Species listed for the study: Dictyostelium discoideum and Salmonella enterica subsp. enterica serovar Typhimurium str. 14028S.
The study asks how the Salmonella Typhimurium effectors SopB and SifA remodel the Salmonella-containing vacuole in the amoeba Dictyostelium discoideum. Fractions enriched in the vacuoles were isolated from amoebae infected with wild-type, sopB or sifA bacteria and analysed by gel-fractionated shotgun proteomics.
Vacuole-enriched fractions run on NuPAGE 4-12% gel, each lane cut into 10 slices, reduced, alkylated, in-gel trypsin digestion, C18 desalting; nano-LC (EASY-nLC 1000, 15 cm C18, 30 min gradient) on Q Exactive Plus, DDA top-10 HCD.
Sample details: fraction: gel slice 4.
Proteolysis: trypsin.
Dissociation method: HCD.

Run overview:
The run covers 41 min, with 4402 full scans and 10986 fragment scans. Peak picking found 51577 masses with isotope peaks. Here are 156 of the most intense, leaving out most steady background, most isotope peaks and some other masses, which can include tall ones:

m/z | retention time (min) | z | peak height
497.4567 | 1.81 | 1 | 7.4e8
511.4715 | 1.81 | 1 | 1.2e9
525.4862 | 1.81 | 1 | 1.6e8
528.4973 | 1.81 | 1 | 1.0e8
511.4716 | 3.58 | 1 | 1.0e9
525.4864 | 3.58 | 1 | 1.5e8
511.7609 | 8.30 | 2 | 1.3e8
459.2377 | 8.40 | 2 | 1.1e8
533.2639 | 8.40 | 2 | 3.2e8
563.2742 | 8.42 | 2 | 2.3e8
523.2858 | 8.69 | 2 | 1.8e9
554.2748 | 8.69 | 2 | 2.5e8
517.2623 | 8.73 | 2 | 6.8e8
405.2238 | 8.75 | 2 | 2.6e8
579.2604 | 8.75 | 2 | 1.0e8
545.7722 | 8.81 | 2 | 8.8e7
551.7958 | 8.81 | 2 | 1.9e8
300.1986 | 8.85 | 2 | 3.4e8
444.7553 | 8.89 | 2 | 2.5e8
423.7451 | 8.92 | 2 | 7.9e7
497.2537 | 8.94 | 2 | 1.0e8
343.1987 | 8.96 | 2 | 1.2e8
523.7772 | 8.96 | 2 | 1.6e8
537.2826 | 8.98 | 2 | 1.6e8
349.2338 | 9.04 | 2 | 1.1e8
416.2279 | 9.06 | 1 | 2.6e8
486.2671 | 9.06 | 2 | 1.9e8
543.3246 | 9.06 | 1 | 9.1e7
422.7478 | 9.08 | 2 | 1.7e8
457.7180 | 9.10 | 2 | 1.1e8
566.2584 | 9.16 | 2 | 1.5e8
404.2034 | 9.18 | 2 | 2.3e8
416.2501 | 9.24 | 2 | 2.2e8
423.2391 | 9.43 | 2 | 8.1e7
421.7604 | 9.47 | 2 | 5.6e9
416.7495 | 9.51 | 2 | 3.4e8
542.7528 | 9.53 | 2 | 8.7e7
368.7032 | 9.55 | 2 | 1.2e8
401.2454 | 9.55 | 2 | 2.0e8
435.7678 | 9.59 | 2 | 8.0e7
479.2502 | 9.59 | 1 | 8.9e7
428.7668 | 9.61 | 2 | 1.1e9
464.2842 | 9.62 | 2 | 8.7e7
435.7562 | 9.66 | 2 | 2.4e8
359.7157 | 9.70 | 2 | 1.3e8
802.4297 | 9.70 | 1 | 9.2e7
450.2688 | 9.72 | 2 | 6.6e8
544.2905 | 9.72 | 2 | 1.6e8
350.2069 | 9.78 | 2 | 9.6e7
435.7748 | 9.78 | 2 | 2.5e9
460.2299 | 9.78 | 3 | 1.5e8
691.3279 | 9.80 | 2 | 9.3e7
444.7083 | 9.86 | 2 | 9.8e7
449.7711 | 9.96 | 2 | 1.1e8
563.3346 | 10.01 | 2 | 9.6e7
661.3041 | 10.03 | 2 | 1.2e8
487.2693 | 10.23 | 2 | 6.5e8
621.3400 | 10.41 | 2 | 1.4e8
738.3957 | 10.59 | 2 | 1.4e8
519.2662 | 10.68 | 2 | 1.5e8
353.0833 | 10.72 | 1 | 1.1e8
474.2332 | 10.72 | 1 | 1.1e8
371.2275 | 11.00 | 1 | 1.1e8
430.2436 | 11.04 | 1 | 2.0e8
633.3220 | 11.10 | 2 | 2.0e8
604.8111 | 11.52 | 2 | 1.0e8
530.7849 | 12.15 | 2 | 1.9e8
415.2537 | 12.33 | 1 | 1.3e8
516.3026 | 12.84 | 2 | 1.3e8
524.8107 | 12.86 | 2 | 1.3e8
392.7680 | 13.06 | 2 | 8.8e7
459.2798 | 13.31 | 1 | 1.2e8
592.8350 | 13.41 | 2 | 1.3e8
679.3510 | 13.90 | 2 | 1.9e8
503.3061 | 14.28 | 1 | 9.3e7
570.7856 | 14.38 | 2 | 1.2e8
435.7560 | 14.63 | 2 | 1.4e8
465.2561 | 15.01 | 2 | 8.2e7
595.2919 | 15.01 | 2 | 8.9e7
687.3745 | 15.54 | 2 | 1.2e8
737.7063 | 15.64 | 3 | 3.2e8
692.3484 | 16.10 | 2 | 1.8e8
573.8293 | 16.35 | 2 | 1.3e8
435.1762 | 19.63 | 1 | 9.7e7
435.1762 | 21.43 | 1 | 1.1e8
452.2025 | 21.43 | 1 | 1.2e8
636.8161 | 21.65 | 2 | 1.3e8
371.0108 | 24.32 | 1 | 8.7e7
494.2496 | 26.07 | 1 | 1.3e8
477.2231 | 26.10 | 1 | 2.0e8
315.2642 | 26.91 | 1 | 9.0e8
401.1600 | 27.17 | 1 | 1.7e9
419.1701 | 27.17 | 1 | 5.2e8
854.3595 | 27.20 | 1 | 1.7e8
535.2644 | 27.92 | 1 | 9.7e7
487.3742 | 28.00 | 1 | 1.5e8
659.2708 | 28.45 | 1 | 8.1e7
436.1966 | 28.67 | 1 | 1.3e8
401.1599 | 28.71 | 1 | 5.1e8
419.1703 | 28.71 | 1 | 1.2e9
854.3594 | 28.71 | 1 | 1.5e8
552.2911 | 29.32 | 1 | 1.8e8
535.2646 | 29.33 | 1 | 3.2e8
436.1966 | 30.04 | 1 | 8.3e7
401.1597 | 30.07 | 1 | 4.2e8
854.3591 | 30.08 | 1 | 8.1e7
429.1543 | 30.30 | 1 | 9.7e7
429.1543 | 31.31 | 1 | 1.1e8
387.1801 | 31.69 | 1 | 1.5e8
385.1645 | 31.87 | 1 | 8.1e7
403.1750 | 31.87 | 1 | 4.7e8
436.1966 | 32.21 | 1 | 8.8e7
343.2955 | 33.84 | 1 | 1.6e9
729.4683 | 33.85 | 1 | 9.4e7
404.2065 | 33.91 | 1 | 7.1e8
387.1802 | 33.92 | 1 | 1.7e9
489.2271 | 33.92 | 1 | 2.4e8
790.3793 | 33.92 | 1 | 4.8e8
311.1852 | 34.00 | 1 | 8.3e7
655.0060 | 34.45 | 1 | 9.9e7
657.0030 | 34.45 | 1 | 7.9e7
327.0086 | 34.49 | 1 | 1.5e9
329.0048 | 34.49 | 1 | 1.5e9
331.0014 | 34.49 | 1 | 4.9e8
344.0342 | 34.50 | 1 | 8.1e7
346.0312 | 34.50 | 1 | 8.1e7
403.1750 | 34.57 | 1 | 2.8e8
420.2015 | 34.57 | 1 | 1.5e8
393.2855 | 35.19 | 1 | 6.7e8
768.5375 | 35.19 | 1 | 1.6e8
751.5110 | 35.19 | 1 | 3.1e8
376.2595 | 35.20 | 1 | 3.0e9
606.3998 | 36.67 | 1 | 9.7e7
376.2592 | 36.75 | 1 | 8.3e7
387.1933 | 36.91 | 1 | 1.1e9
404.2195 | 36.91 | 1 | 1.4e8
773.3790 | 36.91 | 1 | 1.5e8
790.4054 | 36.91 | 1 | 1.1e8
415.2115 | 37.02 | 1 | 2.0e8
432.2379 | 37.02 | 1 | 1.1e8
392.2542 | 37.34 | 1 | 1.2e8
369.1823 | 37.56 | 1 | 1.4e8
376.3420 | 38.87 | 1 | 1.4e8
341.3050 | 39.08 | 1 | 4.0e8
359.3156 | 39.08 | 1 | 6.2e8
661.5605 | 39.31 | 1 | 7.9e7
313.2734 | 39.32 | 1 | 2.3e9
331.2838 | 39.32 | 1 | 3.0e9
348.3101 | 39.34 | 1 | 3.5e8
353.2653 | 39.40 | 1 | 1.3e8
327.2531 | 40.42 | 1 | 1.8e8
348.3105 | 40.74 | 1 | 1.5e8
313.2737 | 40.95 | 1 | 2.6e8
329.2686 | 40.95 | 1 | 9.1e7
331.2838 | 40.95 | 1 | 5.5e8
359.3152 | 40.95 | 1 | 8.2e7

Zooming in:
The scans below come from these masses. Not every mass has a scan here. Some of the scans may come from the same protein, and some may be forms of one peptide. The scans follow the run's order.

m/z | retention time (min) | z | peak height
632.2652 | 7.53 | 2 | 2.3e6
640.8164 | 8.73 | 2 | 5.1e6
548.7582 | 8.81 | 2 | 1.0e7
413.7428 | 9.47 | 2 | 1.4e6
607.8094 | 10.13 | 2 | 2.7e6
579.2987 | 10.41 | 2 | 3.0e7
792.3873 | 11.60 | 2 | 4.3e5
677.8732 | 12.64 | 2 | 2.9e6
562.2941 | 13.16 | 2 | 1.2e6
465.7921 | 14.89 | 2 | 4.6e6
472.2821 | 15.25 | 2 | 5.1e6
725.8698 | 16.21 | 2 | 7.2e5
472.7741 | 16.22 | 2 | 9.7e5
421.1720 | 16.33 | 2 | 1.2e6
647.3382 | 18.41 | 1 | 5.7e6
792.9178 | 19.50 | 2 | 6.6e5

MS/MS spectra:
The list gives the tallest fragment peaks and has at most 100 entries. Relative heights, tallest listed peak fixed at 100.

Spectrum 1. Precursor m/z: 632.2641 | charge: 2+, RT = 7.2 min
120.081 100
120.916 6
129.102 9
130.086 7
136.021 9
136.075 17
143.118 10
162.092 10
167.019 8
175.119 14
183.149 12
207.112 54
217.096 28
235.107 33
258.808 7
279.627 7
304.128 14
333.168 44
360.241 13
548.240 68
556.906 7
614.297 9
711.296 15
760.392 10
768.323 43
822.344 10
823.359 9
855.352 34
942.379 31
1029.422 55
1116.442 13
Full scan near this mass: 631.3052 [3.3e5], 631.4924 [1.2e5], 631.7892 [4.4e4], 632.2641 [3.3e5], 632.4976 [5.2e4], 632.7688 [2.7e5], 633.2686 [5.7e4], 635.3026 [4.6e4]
Hits:
1) FSSSSGYGGGS(+27.99)SR, probability 0.45
2) FSSSSGYGGGSS(+27.99)R, probability 0.45
The peaks do not settle the modification site.
Source protein: Keratin, type I cytoskeletal 9 (KRT9, P35527, Homo sapiens) (or a close relative), a common contaminant
Ions assigned, taking the likeliest candidate:
- 120.081: Imm-F
- 136.075: Imm-Y
- 175.119: y(1)
- 207.112: a(2)
- 217.096: b(2)-H2O
- 235.107: b(2)
- 304.128: b(3)-H2O
- 548.240: y(6)
- 711.296: y(7)
- 768.323: y(8)
- 855.352: y(9)
- 942.379: y(10)
- 1029.422: y(11)
- 1116.442: y(12)

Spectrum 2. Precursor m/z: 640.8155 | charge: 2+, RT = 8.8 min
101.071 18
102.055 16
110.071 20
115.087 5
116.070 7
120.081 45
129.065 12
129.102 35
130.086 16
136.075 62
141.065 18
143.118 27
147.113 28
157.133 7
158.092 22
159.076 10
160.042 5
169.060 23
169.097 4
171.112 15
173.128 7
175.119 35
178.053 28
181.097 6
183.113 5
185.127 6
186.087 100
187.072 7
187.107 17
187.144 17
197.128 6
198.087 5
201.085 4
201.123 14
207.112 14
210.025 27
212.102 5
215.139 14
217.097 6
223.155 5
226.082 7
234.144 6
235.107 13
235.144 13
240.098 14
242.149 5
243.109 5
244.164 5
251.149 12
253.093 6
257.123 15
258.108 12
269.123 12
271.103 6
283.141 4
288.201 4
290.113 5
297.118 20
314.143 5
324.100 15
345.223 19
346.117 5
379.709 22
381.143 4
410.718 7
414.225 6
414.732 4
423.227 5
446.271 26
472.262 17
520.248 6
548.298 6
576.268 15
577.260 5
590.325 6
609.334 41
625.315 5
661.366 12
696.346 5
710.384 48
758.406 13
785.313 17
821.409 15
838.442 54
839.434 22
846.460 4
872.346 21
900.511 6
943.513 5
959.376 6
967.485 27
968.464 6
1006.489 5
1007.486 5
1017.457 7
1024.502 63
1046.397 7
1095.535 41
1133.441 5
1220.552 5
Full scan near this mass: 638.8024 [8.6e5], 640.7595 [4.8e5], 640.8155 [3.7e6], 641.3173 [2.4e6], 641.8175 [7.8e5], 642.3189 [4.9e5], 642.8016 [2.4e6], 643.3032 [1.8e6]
Hits:
1) ANAGEQTYTGIR, probability 0.99
Source protein: Calcium-binding mitochondrial carrier protein (mcfO, Q54RB9)
Ions assigned:
- 101.071: Imm-Q
- 102.055: Imm-E
- 129.065: int(AG)
- 136.075: Imm-Y
- 141.065: int(TG-H2O)
- 143.118: int(GI-CO)
- 158.092: a(2)
- 159.076: int(TG)
- 169.060: b(2)-NH3
- 171.112: int(GI)
- 175.119: y(1)
- 186.087: b(2)
- 187.072: int(GE)
- 240.098: b(3)-NH3
- 243.109: int(NAG)
- 257.123: b(3)
- 258.108: int(EQ)
- 288.201: y(2)
- 297.118: b(4)-NH3
- 314.143: b(4)
- 345.223: y(3)
- 410.718: y(7)-H2O++
- 446.271: y(4)
- 609.334: y(5)
- 710.384: y(6)
- 821.409: y(7)-NH3
- 838.442: y(7)
- 967.485: y(8)
- 1006.489: y(9)-H2O
- 1007.486: y(9)-NH3
- 1024.502: y(9)
- 1095.535: y(10)

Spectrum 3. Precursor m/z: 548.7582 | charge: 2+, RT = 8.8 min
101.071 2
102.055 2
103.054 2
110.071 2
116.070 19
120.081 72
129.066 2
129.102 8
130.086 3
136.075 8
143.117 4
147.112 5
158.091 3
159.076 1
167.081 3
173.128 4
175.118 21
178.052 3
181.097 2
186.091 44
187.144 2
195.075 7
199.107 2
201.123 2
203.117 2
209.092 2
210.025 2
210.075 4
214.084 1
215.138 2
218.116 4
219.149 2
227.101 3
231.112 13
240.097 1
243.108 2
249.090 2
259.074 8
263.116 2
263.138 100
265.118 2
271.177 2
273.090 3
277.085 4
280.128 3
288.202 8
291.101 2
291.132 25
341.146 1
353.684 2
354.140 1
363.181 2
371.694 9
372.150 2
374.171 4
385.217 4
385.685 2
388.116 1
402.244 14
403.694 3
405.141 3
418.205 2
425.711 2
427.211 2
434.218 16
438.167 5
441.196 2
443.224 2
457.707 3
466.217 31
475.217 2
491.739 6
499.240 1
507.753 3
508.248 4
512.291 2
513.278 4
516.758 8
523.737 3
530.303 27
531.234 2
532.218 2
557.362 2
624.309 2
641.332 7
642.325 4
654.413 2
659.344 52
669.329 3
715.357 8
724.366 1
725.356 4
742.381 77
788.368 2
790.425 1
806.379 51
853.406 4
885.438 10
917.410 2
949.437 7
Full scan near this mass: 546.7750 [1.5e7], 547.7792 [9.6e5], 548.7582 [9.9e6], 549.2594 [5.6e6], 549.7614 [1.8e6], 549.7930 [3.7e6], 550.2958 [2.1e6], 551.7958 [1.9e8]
Hits:
1) FE(+14.02)M(+15.99)EQNLR, probability 0.90
Source protein: Keratin, type I cytoskeletal 9 (KRT9, P35527, Homo sapiens) (or a close relative), a common contaminant
Ions assigned:
- 101.071: Imm-Q
- 102.055: Imm-E
- 120.081: Imm-F
- 158.091: y(1)-NH3
- 175.118: y(1)
- 243.108: int(QN)
- 249.090: int(M(+15.99)E-CO)
- 259.074: int(M(+15.99)E-H2O)
- 263.138: a(2)
- 271.177: y(2)-NH3
- 273.090: int(E(+14.02)M(+15.99)-H2O)
- 277.085: int(M(+15.99)E)
- 288.202: y(2)
- 291.101: int(E(+14.02)M(+15.99))
- 291.132: b(2)
- 354.140: int(EQN-H2O)
- 371.694: y(6)-CH4SO++
- 372.150: int(EQN)
- 374.171: b(3)-CH4SO
- 385.217: y(3)-NH3
- 402.244: y(3)
- 403.694: y(6)++
- 405.141: int(M(+15.99)EQ)
- 438.167: b(3)
- 443.224: y(7)-CH4SO++
- 466.217: y(7)-H2O++
- 475.217: y(7)++
- 512.291: y(4)-H2O
- 513.278: y(4)-NH3
- 516.758: parent-CH4SO++
- 530.303: y(4)
- 641.332: y(5)-H2O
- 659.344: y(5)
- 742.381: y(6)-CH4SO
- 788.368: y(6)-H2O
- 806.379: y(6)
- 885.438: y(7)-CH4SO
- 949.437: y(7)

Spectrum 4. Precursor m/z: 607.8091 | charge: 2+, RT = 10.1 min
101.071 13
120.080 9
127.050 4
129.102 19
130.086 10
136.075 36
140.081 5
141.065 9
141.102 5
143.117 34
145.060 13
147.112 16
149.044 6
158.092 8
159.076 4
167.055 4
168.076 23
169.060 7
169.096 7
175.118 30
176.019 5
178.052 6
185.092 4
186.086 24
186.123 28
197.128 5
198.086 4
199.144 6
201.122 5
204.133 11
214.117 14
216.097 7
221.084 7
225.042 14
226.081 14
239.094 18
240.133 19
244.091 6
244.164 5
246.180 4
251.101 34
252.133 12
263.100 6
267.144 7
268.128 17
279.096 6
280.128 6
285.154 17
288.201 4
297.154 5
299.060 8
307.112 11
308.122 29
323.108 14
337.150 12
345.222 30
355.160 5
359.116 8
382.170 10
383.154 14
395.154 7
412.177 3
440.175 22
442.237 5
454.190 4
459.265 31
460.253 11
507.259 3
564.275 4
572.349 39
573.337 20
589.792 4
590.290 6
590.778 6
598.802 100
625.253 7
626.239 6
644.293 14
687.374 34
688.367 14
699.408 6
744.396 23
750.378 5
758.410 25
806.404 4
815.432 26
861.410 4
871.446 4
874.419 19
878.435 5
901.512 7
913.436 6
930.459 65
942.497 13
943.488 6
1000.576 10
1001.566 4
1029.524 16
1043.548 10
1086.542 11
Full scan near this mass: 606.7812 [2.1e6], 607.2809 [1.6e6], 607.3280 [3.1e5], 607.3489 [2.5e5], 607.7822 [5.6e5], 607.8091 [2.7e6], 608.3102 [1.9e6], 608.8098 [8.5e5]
Hits:
1) QGVDAD(+57.02)INGLR, probability 0.75
Source protein: Keratin, type I cytoskeletal 9 (KRT9, P35527, Homo sapiens) (or a close relative), a common contaminant, if the peptide is right
Ions assigned:
- 101.071: a(1)
- 158.092: a(2)
- 168.076: b(2)-H2O
- 169.060: b(2)-NH3
- 175.118: y(1)
- 186.086: b(2)
- 216.097: int(AD(+57.02)-CO)
- 244.091: int(AD(+57.02))
- 267.144: b(3)-H2O
- 268.128: b(3)-NH3
- 285.154: b(3)
- 288.201: y(2)
- 345.222: y(3)
- 359.116: int(DAD(+57.02))
- 382.170: b(4)-H2O
- 383.154: b(4)-NH3
- 442.237: y(4)-NH3
- 454.190: b(5)-NH3
- 459.265: y(4)
- 572.349: y(5)
- 598.802: parent-H2O++
- 625.253: b(6)-H2O
- 626.239: b(6)-NH3
- 744.396: y(6)
- 815.432: y(7)
- 913.436: y(8)-NH3
- 930.459: y(8)
- 1029.524: y(9)
- 1086.542: y(10)

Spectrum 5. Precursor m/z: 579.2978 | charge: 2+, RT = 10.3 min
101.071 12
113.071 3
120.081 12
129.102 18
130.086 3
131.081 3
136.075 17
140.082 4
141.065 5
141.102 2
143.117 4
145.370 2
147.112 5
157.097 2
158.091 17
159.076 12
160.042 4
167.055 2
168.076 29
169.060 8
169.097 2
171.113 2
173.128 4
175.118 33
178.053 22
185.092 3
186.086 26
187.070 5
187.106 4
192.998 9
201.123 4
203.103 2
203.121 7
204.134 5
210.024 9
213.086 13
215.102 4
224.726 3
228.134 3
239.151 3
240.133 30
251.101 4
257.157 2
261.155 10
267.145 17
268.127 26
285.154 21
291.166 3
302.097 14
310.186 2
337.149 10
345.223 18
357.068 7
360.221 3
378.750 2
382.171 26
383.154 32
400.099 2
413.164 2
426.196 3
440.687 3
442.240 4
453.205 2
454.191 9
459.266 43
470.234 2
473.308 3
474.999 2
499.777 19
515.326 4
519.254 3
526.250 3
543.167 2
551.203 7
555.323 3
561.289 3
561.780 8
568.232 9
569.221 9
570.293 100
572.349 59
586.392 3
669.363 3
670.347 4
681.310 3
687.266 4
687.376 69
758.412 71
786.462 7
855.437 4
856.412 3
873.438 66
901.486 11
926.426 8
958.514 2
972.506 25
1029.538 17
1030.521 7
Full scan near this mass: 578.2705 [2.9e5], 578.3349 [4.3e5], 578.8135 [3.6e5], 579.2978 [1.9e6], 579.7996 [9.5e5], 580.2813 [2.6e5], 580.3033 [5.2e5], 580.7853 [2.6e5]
Hits:
1) QGVDADINGLR, probability 0.99
Source protein: Keratin, type I cytoskeletal 9 (KRT9, P35527, Homo sapiens) (or a close relative), a common contaminant
Ions assigned:
- 101.071: a(1)
- 129.102: int(GV-CO)
- 143.117: int(GL-CO)
- 157.097: int(GV)
- 158.091: a(2)
- 159.076: int(DA-CO)
- 168.076: b(2)-H2O
- 169.060: b(2)-NH3
- 171.113: int(GL)
- 175.118: y(1)
- 186.086: b(2)
- 187.070: int(DA)
- 187.106: int(VD-CO)
- 215.102: int(VD)
- 228.134: int(IN)
- 257.157: a(3)
- 267.145: b(3)-H2O
- 268.127: b(3)-NH3
- 285.154: b(3)
- 302.097: int(DAD)
- 345.223: y(3)
- 382.171: b(4)-H2O
- 383.154: b(4)-NH3
- 442.240: y(4)-NH3
- 453.205: b(5)-H2O
- 454.191: b(5)-NH3
- 459.266: y(4)
- 555.323: y(5)-NH3
- 568.232: b(6)-H2O
- 569.221: b(6)-NH3
- 570.293: parent-H2O++
- 572.349: y(5)
- 669.363: y(6)-H2O
- 670.347: y(6)-NH3
- 687.376: y(6)
- 758.412: y(7)
- 856.412: y(8)-NH3
- 873.438: y(8)
- 972.506: y(9)

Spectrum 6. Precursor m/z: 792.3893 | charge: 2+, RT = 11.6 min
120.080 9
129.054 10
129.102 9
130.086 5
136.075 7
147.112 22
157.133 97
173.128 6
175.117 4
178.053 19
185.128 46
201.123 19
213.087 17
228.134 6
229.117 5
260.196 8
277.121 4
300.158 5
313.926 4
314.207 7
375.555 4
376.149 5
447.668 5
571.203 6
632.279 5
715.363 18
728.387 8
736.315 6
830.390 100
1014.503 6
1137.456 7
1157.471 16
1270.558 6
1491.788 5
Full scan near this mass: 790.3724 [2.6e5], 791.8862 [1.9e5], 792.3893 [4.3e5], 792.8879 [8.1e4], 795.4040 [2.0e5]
Hits: no confident match

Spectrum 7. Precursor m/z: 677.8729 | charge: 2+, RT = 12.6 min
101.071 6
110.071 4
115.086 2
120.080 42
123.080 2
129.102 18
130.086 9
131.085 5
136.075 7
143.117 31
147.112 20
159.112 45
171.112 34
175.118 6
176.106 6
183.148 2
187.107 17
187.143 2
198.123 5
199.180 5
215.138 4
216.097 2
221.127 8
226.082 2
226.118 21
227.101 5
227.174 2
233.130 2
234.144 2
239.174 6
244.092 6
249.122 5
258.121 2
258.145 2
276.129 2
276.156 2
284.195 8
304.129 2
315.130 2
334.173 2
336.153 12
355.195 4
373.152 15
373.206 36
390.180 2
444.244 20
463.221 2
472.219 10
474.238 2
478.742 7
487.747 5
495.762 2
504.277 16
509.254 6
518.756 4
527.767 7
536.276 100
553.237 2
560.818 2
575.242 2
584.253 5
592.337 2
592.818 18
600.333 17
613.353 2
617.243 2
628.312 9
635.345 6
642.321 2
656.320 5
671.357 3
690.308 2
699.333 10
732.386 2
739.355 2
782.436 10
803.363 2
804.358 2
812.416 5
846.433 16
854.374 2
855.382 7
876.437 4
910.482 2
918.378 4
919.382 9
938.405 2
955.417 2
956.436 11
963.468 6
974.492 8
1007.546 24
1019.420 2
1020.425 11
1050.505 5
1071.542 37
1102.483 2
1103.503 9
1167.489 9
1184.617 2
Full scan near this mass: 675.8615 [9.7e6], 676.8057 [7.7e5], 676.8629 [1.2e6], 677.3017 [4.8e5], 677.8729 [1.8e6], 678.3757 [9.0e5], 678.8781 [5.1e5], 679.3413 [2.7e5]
Hits:
1) GILPQM(+15.99)VGVAPEK, probability 0.99
Source protein: Calcium-binding mitochondrial carrier protein (mcfO, Q54RB9)
Ions assigned:
- 101.071: Imm-Q
- 129.102: y(1)-H2O
- 130.086: y(1)-NH3
- 143.117: a(2)
- 147.112: y(1)
- 171.112: b(2)
- 198.123: int(PQ-CO)
- 199.180: int(IL-CO)
- 226.118: int(PQ)
- 227.101: int(PE)
- 227.174: int(IL)
- 258.145: y(2)-H2O
- 276.156: y(2)
- 284.195: b(3)
- 304.129: int(M(+15.99)VG)
- 355.195: y(3)-H2O
- 373.152: int(PQM(+15.99))
- 373.206: y(3)
- 444.244: y(4)
- 472.219: int(PQM(+15.99)V)
- 478.742: y(9)-H2O++
- 487.747: y(9)++
- 504.277: y(10)-CH4SO++
- 527.767: y(10)-NH3++
- 536.276: y(10)++
- 560.818: y(11)-CH4SO++
- 592.818: y(11)++
- 600.333: y(6)
- 628.312: int(PQM(+15.99)VGV)
- 782.436: y(8)-CH4SO
- 846.433: y(8)
- 974.492: y(9)
- 1007.546: y(10)-CH4SO
- 1071.542: y(10)
- 1184.617: y(11)

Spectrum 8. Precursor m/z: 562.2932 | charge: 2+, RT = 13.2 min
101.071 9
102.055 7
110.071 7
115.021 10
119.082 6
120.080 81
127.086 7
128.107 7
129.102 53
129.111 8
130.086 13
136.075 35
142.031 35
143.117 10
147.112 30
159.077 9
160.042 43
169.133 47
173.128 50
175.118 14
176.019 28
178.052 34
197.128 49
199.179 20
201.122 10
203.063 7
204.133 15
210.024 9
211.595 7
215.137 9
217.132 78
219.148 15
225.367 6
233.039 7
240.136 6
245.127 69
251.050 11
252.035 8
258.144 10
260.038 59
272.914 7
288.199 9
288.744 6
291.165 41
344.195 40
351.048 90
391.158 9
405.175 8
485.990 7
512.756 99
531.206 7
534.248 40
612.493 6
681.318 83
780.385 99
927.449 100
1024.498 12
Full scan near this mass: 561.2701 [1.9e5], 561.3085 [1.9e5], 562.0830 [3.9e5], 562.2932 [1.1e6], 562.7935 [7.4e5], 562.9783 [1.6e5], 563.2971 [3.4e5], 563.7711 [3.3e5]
Hits:
1) VPFVFNESGK, probability 0.99
Source protein: Cysteine--tRNA ligase, cytoplasmic (cysS, Q54KR1)
Ions assigned:
- 102.055: Imm-E
- 120.080: Imm-F
- 129.102: y(1)-H2O
- 130.086: y(1)-NH3
- 147.112: y(1)
- 169.133: a(2)
- 197.128: b(2)
- 204.133: y(2)
- 217.132: int(PF-CO)
- 245.127: int(PF)
- 291.165: y(3)
- 344.195: b(3)
- 391.158: int(FNE)
- 512.756: y(9)++
- 534.248: y(5)
- 681.318: y(6)
- 780.385: y(7)
- 927.449: y(8)
- 1024.498: y(9)

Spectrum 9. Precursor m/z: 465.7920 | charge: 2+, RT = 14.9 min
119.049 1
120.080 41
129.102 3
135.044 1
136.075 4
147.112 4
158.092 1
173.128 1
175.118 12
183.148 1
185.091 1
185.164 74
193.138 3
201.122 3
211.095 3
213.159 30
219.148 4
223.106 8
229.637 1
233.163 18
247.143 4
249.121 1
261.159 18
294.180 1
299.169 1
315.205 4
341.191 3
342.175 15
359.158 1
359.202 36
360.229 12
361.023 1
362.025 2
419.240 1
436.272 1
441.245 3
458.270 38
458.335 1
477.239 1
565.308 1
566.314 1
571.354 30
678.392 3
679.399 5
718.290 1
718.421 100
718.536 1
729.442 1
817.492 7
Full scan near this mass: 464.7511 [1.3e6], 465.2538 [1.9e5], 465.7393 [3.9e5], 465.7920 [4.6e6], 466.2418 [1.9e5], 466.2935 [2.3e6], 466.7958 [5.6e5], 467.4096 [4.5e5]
Hits:
1) LVFLVPSR, probability 0.99
Source protein: Tr-type G domain-containing protein (DDB_G0276121, Q75JG3)
Ions assigned:
- 120.080: Imm-F
- 158.092: y(1)-NH3
- 175.118: y(1)
- 185.091: int(PS)
- 185.164: a(2)
- 213.159: b(2)
- 219.148: int(VF-CO)
- 229.637: y(4)++
- 233.163: int(FL-CO)
- 247.143: int(VF)
- 261.159: int(FL)
- 341.191: y(3)-H2O
- 342.175: y(3)-NH3
- 359.202: y(3)
- 360.229: b(3)
- 441.245: y(4)-NH3
- 458.270: y(4)
- 571.354: y(5)
- 718.421: y(6)
- 817.492: y(7)

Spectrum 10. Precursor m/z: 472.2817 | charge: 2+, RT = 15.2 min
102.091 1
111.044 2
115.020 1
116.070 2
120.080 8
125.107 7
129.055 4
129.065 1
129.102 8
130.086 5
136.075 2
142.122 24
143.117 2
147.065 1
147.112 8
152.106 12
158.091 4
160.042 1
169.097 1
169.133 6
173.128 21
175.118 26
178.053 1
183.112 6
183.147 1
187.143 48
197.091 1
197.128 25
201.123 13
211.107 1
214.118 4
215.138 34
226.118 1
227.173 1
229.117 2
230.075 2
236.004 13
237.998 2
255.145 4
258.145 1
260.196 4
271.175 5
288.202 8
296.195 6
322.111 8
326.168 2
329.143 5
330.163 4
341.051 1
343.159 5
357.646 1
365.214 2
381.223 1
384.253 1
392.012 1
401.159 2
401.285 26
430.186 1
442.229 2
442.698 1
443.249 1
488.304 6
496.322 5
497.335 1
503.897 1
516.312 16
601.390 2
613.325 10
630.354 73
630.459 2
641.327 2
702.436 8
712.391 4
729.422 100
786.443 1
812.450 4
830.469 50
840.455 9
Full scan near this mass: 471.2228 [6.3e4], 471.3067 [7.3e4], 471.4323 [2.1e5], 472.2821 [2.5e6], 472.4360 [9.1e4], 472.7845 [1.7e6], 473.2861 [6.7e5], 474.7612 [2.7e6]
Hits:
1) LTVNDLLR, probability 0.99
Source protein: Calcium-binding mitochondrial carrier protein (mcfO, Q54RB9)
Ions assigned:
- 158.091: y(1)-NH3
- 173.128: int(TV-CO)
- 175.118: y(1)
- 183.112: int(TV-H2O)
- 187.143: a(2)
- 197.128: b(2)-H2O
- 201.123: int(TV)
- 214.118: int(VN)
- 215.138: b(2)
- 227.173: int(LL)
- 229.117: int(DL)
- 230.075: int(ND)
- 271.175: y(2)-NH3
- 288.202: y(2)
- 296.195: b(3)-H2O
- 329.143: int(VND)
- 343.159: int(NDL)
- 365.214: y(6)++
- 401.285: y(3)
- 442.229: int(VNDL)
- 516.312: y(4)
- 613.325: y(5)-NH3
- 630.354: y(5)
- 712.391: y(6)-NH3
- 729.422: y(6)
- 830.469: y(7)

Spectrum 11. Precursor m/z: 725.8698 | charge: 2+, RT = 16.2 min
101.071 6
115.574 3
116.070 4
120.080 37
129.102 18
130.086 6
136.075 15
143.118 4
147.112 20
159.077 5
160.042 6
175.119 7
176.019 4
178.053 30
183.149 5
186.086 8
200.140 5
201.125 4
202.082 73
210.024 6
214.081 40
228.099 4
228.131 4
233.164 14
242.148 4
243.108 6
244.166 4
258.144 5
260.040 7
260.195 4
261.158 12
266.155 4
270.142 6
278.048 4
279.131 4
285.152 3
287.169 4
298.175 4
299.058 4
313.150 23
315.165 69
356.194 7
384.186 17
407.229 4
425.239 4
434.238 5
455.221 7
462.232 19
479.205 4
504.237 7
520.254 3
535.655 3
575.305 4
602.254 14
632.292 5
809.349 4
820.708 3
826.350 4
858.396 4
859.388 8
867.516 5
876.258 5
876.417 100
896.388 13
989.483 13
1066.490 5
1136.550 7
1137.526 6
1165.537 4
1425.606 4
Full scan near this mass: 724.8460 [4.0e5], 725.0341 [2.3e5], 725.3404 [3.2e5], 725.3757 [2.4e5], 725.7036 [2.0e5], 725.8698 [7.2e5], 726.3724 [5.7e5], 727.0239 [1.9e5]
Hits:
1) SNLFIPFQNDQK, probability 0.95
Source protein: proline--tRNA ligase (mproS, Q75JK9)
Ions assigned:
- 101.071: Imm-Q
- 120.080: Imm-F
- 129.102: y(1)-H2O
- 130.086: y(1)-NH3
- 147.112: y(1)
- 200.140: int(NL-CO)
- 202.082: b(2)
- 228.131: int(NL)
- 233.164: int(LF-CO)
- 243.108: int(QN)
- 258.144: y(2)-NH3
- 261.158: int(LF)
- 287.169: a(3)
- 315.165: b(3)
- 434.238: a(4)
- 462.232: b(4)
- 504.237: y(4)
- 602.254: int(PFQND)
- 632.292: y(5)
- 859.388: y(7)-NH3
- 876.417: y(7)

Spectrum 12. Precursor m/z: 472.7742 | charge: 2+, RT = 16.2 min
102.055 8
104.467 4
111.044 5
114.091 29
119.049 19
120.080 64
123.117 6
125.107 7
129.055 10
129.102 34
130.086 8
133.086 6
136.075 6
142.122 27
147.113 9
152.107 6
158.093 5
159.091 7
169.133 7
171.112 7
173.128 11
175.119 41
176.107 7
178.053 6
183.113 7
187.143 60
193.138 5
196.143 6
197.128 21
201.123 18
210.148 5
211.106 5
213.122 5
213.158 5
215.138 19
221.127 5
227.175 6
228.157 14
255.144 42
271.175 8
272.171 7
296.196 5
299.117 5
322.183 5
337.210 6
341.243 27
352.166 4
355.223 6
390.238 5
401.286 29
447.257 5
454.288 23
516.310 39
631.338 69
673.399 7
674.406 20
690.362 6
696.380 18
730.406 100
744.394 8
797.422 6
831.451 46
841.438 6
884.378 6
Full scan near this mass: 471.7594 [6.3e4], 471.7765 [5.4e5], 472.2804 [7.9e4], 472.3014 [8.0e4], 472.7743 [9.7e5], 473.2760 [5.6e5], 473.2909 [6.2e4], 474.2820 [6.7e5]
Against scan 10, this peptide measures about 0.99 Da heavier. Shared peaks include that scan's b(2), y(1), y(3) and y(4). Shifted by that mass: scan 10's y(5) to 631.338, y(6) to 730.406, y(7) to 831.451.
Hits:
1) LTVN(+0.98)DLLR, probability 0.99
Source protein: Calcium-binding mitochondrial carrier protein (mcfO, Q54RB9)
Ions assigned:
- 158.093: y(1)-NH3
- 173.128: int(TV-CO)
- 175.119: y(1)
- 183.113: int(TV-H2O)
- 187.143: a(2)
- 197.128: b(2)-H2O
- 201.123: int(TV)
- 215.138: b(2)
- 227.175: int(LL)
- 271.175: y(2)-NH3
- 296.196: b(3)-H2O
- 401.286: y(3)
- 516.310: y(4)
- 631.338: y(5)
- 730.406: y(6)
- 831.451: y(7)

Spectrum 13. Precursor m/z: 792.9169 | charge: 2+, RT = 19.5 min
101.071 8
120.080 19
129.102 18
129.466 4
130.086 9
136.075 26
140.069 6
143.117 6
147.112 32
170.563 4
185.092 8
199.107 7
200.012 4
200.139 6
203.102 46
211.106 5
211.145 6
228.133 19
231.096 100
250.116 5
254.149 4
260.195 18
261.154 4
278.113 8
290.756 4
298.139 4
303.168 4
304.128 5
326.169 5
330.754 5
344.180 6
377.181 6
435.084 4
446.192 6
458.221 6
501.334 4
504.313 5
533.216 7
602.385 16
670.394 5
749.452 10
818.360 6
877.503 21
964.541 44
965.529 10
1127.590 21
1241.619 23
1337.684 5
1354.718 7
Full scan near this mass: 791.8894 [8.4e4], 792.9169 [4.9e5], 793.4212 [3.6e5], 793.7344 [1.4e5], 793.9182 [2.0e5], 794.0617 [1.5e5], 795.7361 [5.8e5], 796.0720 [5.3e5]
Hits:
1) TELNYSQFTQLLK, probability 0.99
Source protein: Calcium-binding mitochondrial carrier protein (mcfO, Q54RB9)
Ions assigned:
- 101.071: Imm-Q
- 120.080: Imm-F
- 129.102: y(1)-H2O
- 130.086: y(1)-NH3
- 136.075: Imm-Y
- 147.112: y(1)
- 200.139: int(LN-CO)
- 203.102: a(2)
- 228.133: int(LN)
- 231.096: b(2)
- 250.116: int(NY-CO)
- 260.195: y(2)
- 278.113: int(NY)
- 326.169: b(3)-H2O
- 344.180: b(3)
- 377.181: int(QFT)
- 458.221: b(4)
- 501.334: y(4)
- 602.385: y(5)
- 749.452: y(6)
- 818.360: b(7)-H2O
- 877.503: y(7)
- 964.541: y(8)
- 1354.718: y(11)

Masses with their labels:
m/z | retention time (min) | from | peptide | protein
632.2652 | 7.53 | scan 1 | FSSSSGYGGGS(+27.99)SR (site uncertain) | KRT9 of Homo sapiens (or a close relative), a contaminant
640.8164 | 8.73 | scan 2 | ANAGEQTYTGIR | mcfO
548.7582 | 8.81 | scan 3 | FE(+14.02)M(+15.99)EQNLR | KRT9 of Homo sapiens (or a close relative), a contaminant
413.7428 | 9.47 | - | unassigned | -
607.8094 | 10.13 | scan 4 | QGVDAD(+57.02)INGLR (uncertain) | KRT9 of Homo sapiens (or a close relative), a contaminant, if the peptide is right
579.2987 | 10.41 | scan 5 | QGVDADINGLR | KRT9 of Homo sapiens (or a close relative), a contaminant
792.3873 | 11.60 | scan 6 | unassigned | -
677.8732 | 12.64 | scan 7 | GILPQM(+15.99)VGVAPEK | mcfO
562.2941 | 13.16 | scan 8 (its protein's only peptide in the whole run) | VPFVFNESGK | cysS (rests on one peptide)
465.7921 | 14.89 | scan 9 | LVFLVPSR | Tr-type G domain-containing protein (Q75JG3)
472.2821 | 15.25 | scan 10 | LTVNDLLR | mcfO
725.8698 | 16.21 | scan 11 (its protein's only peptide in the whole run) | SNLFIPFQNDQK | mproS (rests on one peptide)
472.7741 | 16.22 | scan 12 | LTVN(+0.98)DLLR | mcfO
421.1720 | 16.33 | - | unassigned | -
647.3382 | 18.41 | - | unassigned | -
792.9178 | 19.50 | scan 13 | TELNYSQFTQLLK | mcfO

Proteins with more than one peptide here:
- Scans 1, 3 and 5: 3 peptides of Keratin, type I cytoskeletal 9 (KRT9, P35527, Homo sapiens), a common contaminant. These scans cover residues 47-59 and 243-261 of its 623 residues. Scan 4 may belong here too.
- Scans 2, 7, 10, 12 and 13: 4 peptides of Calcium-binding mitochondrial carrier protein (mcfO, Q54RB9). These scans cover residues 221-233, 501-513, 517-524 and 658-669 of its 772 residues.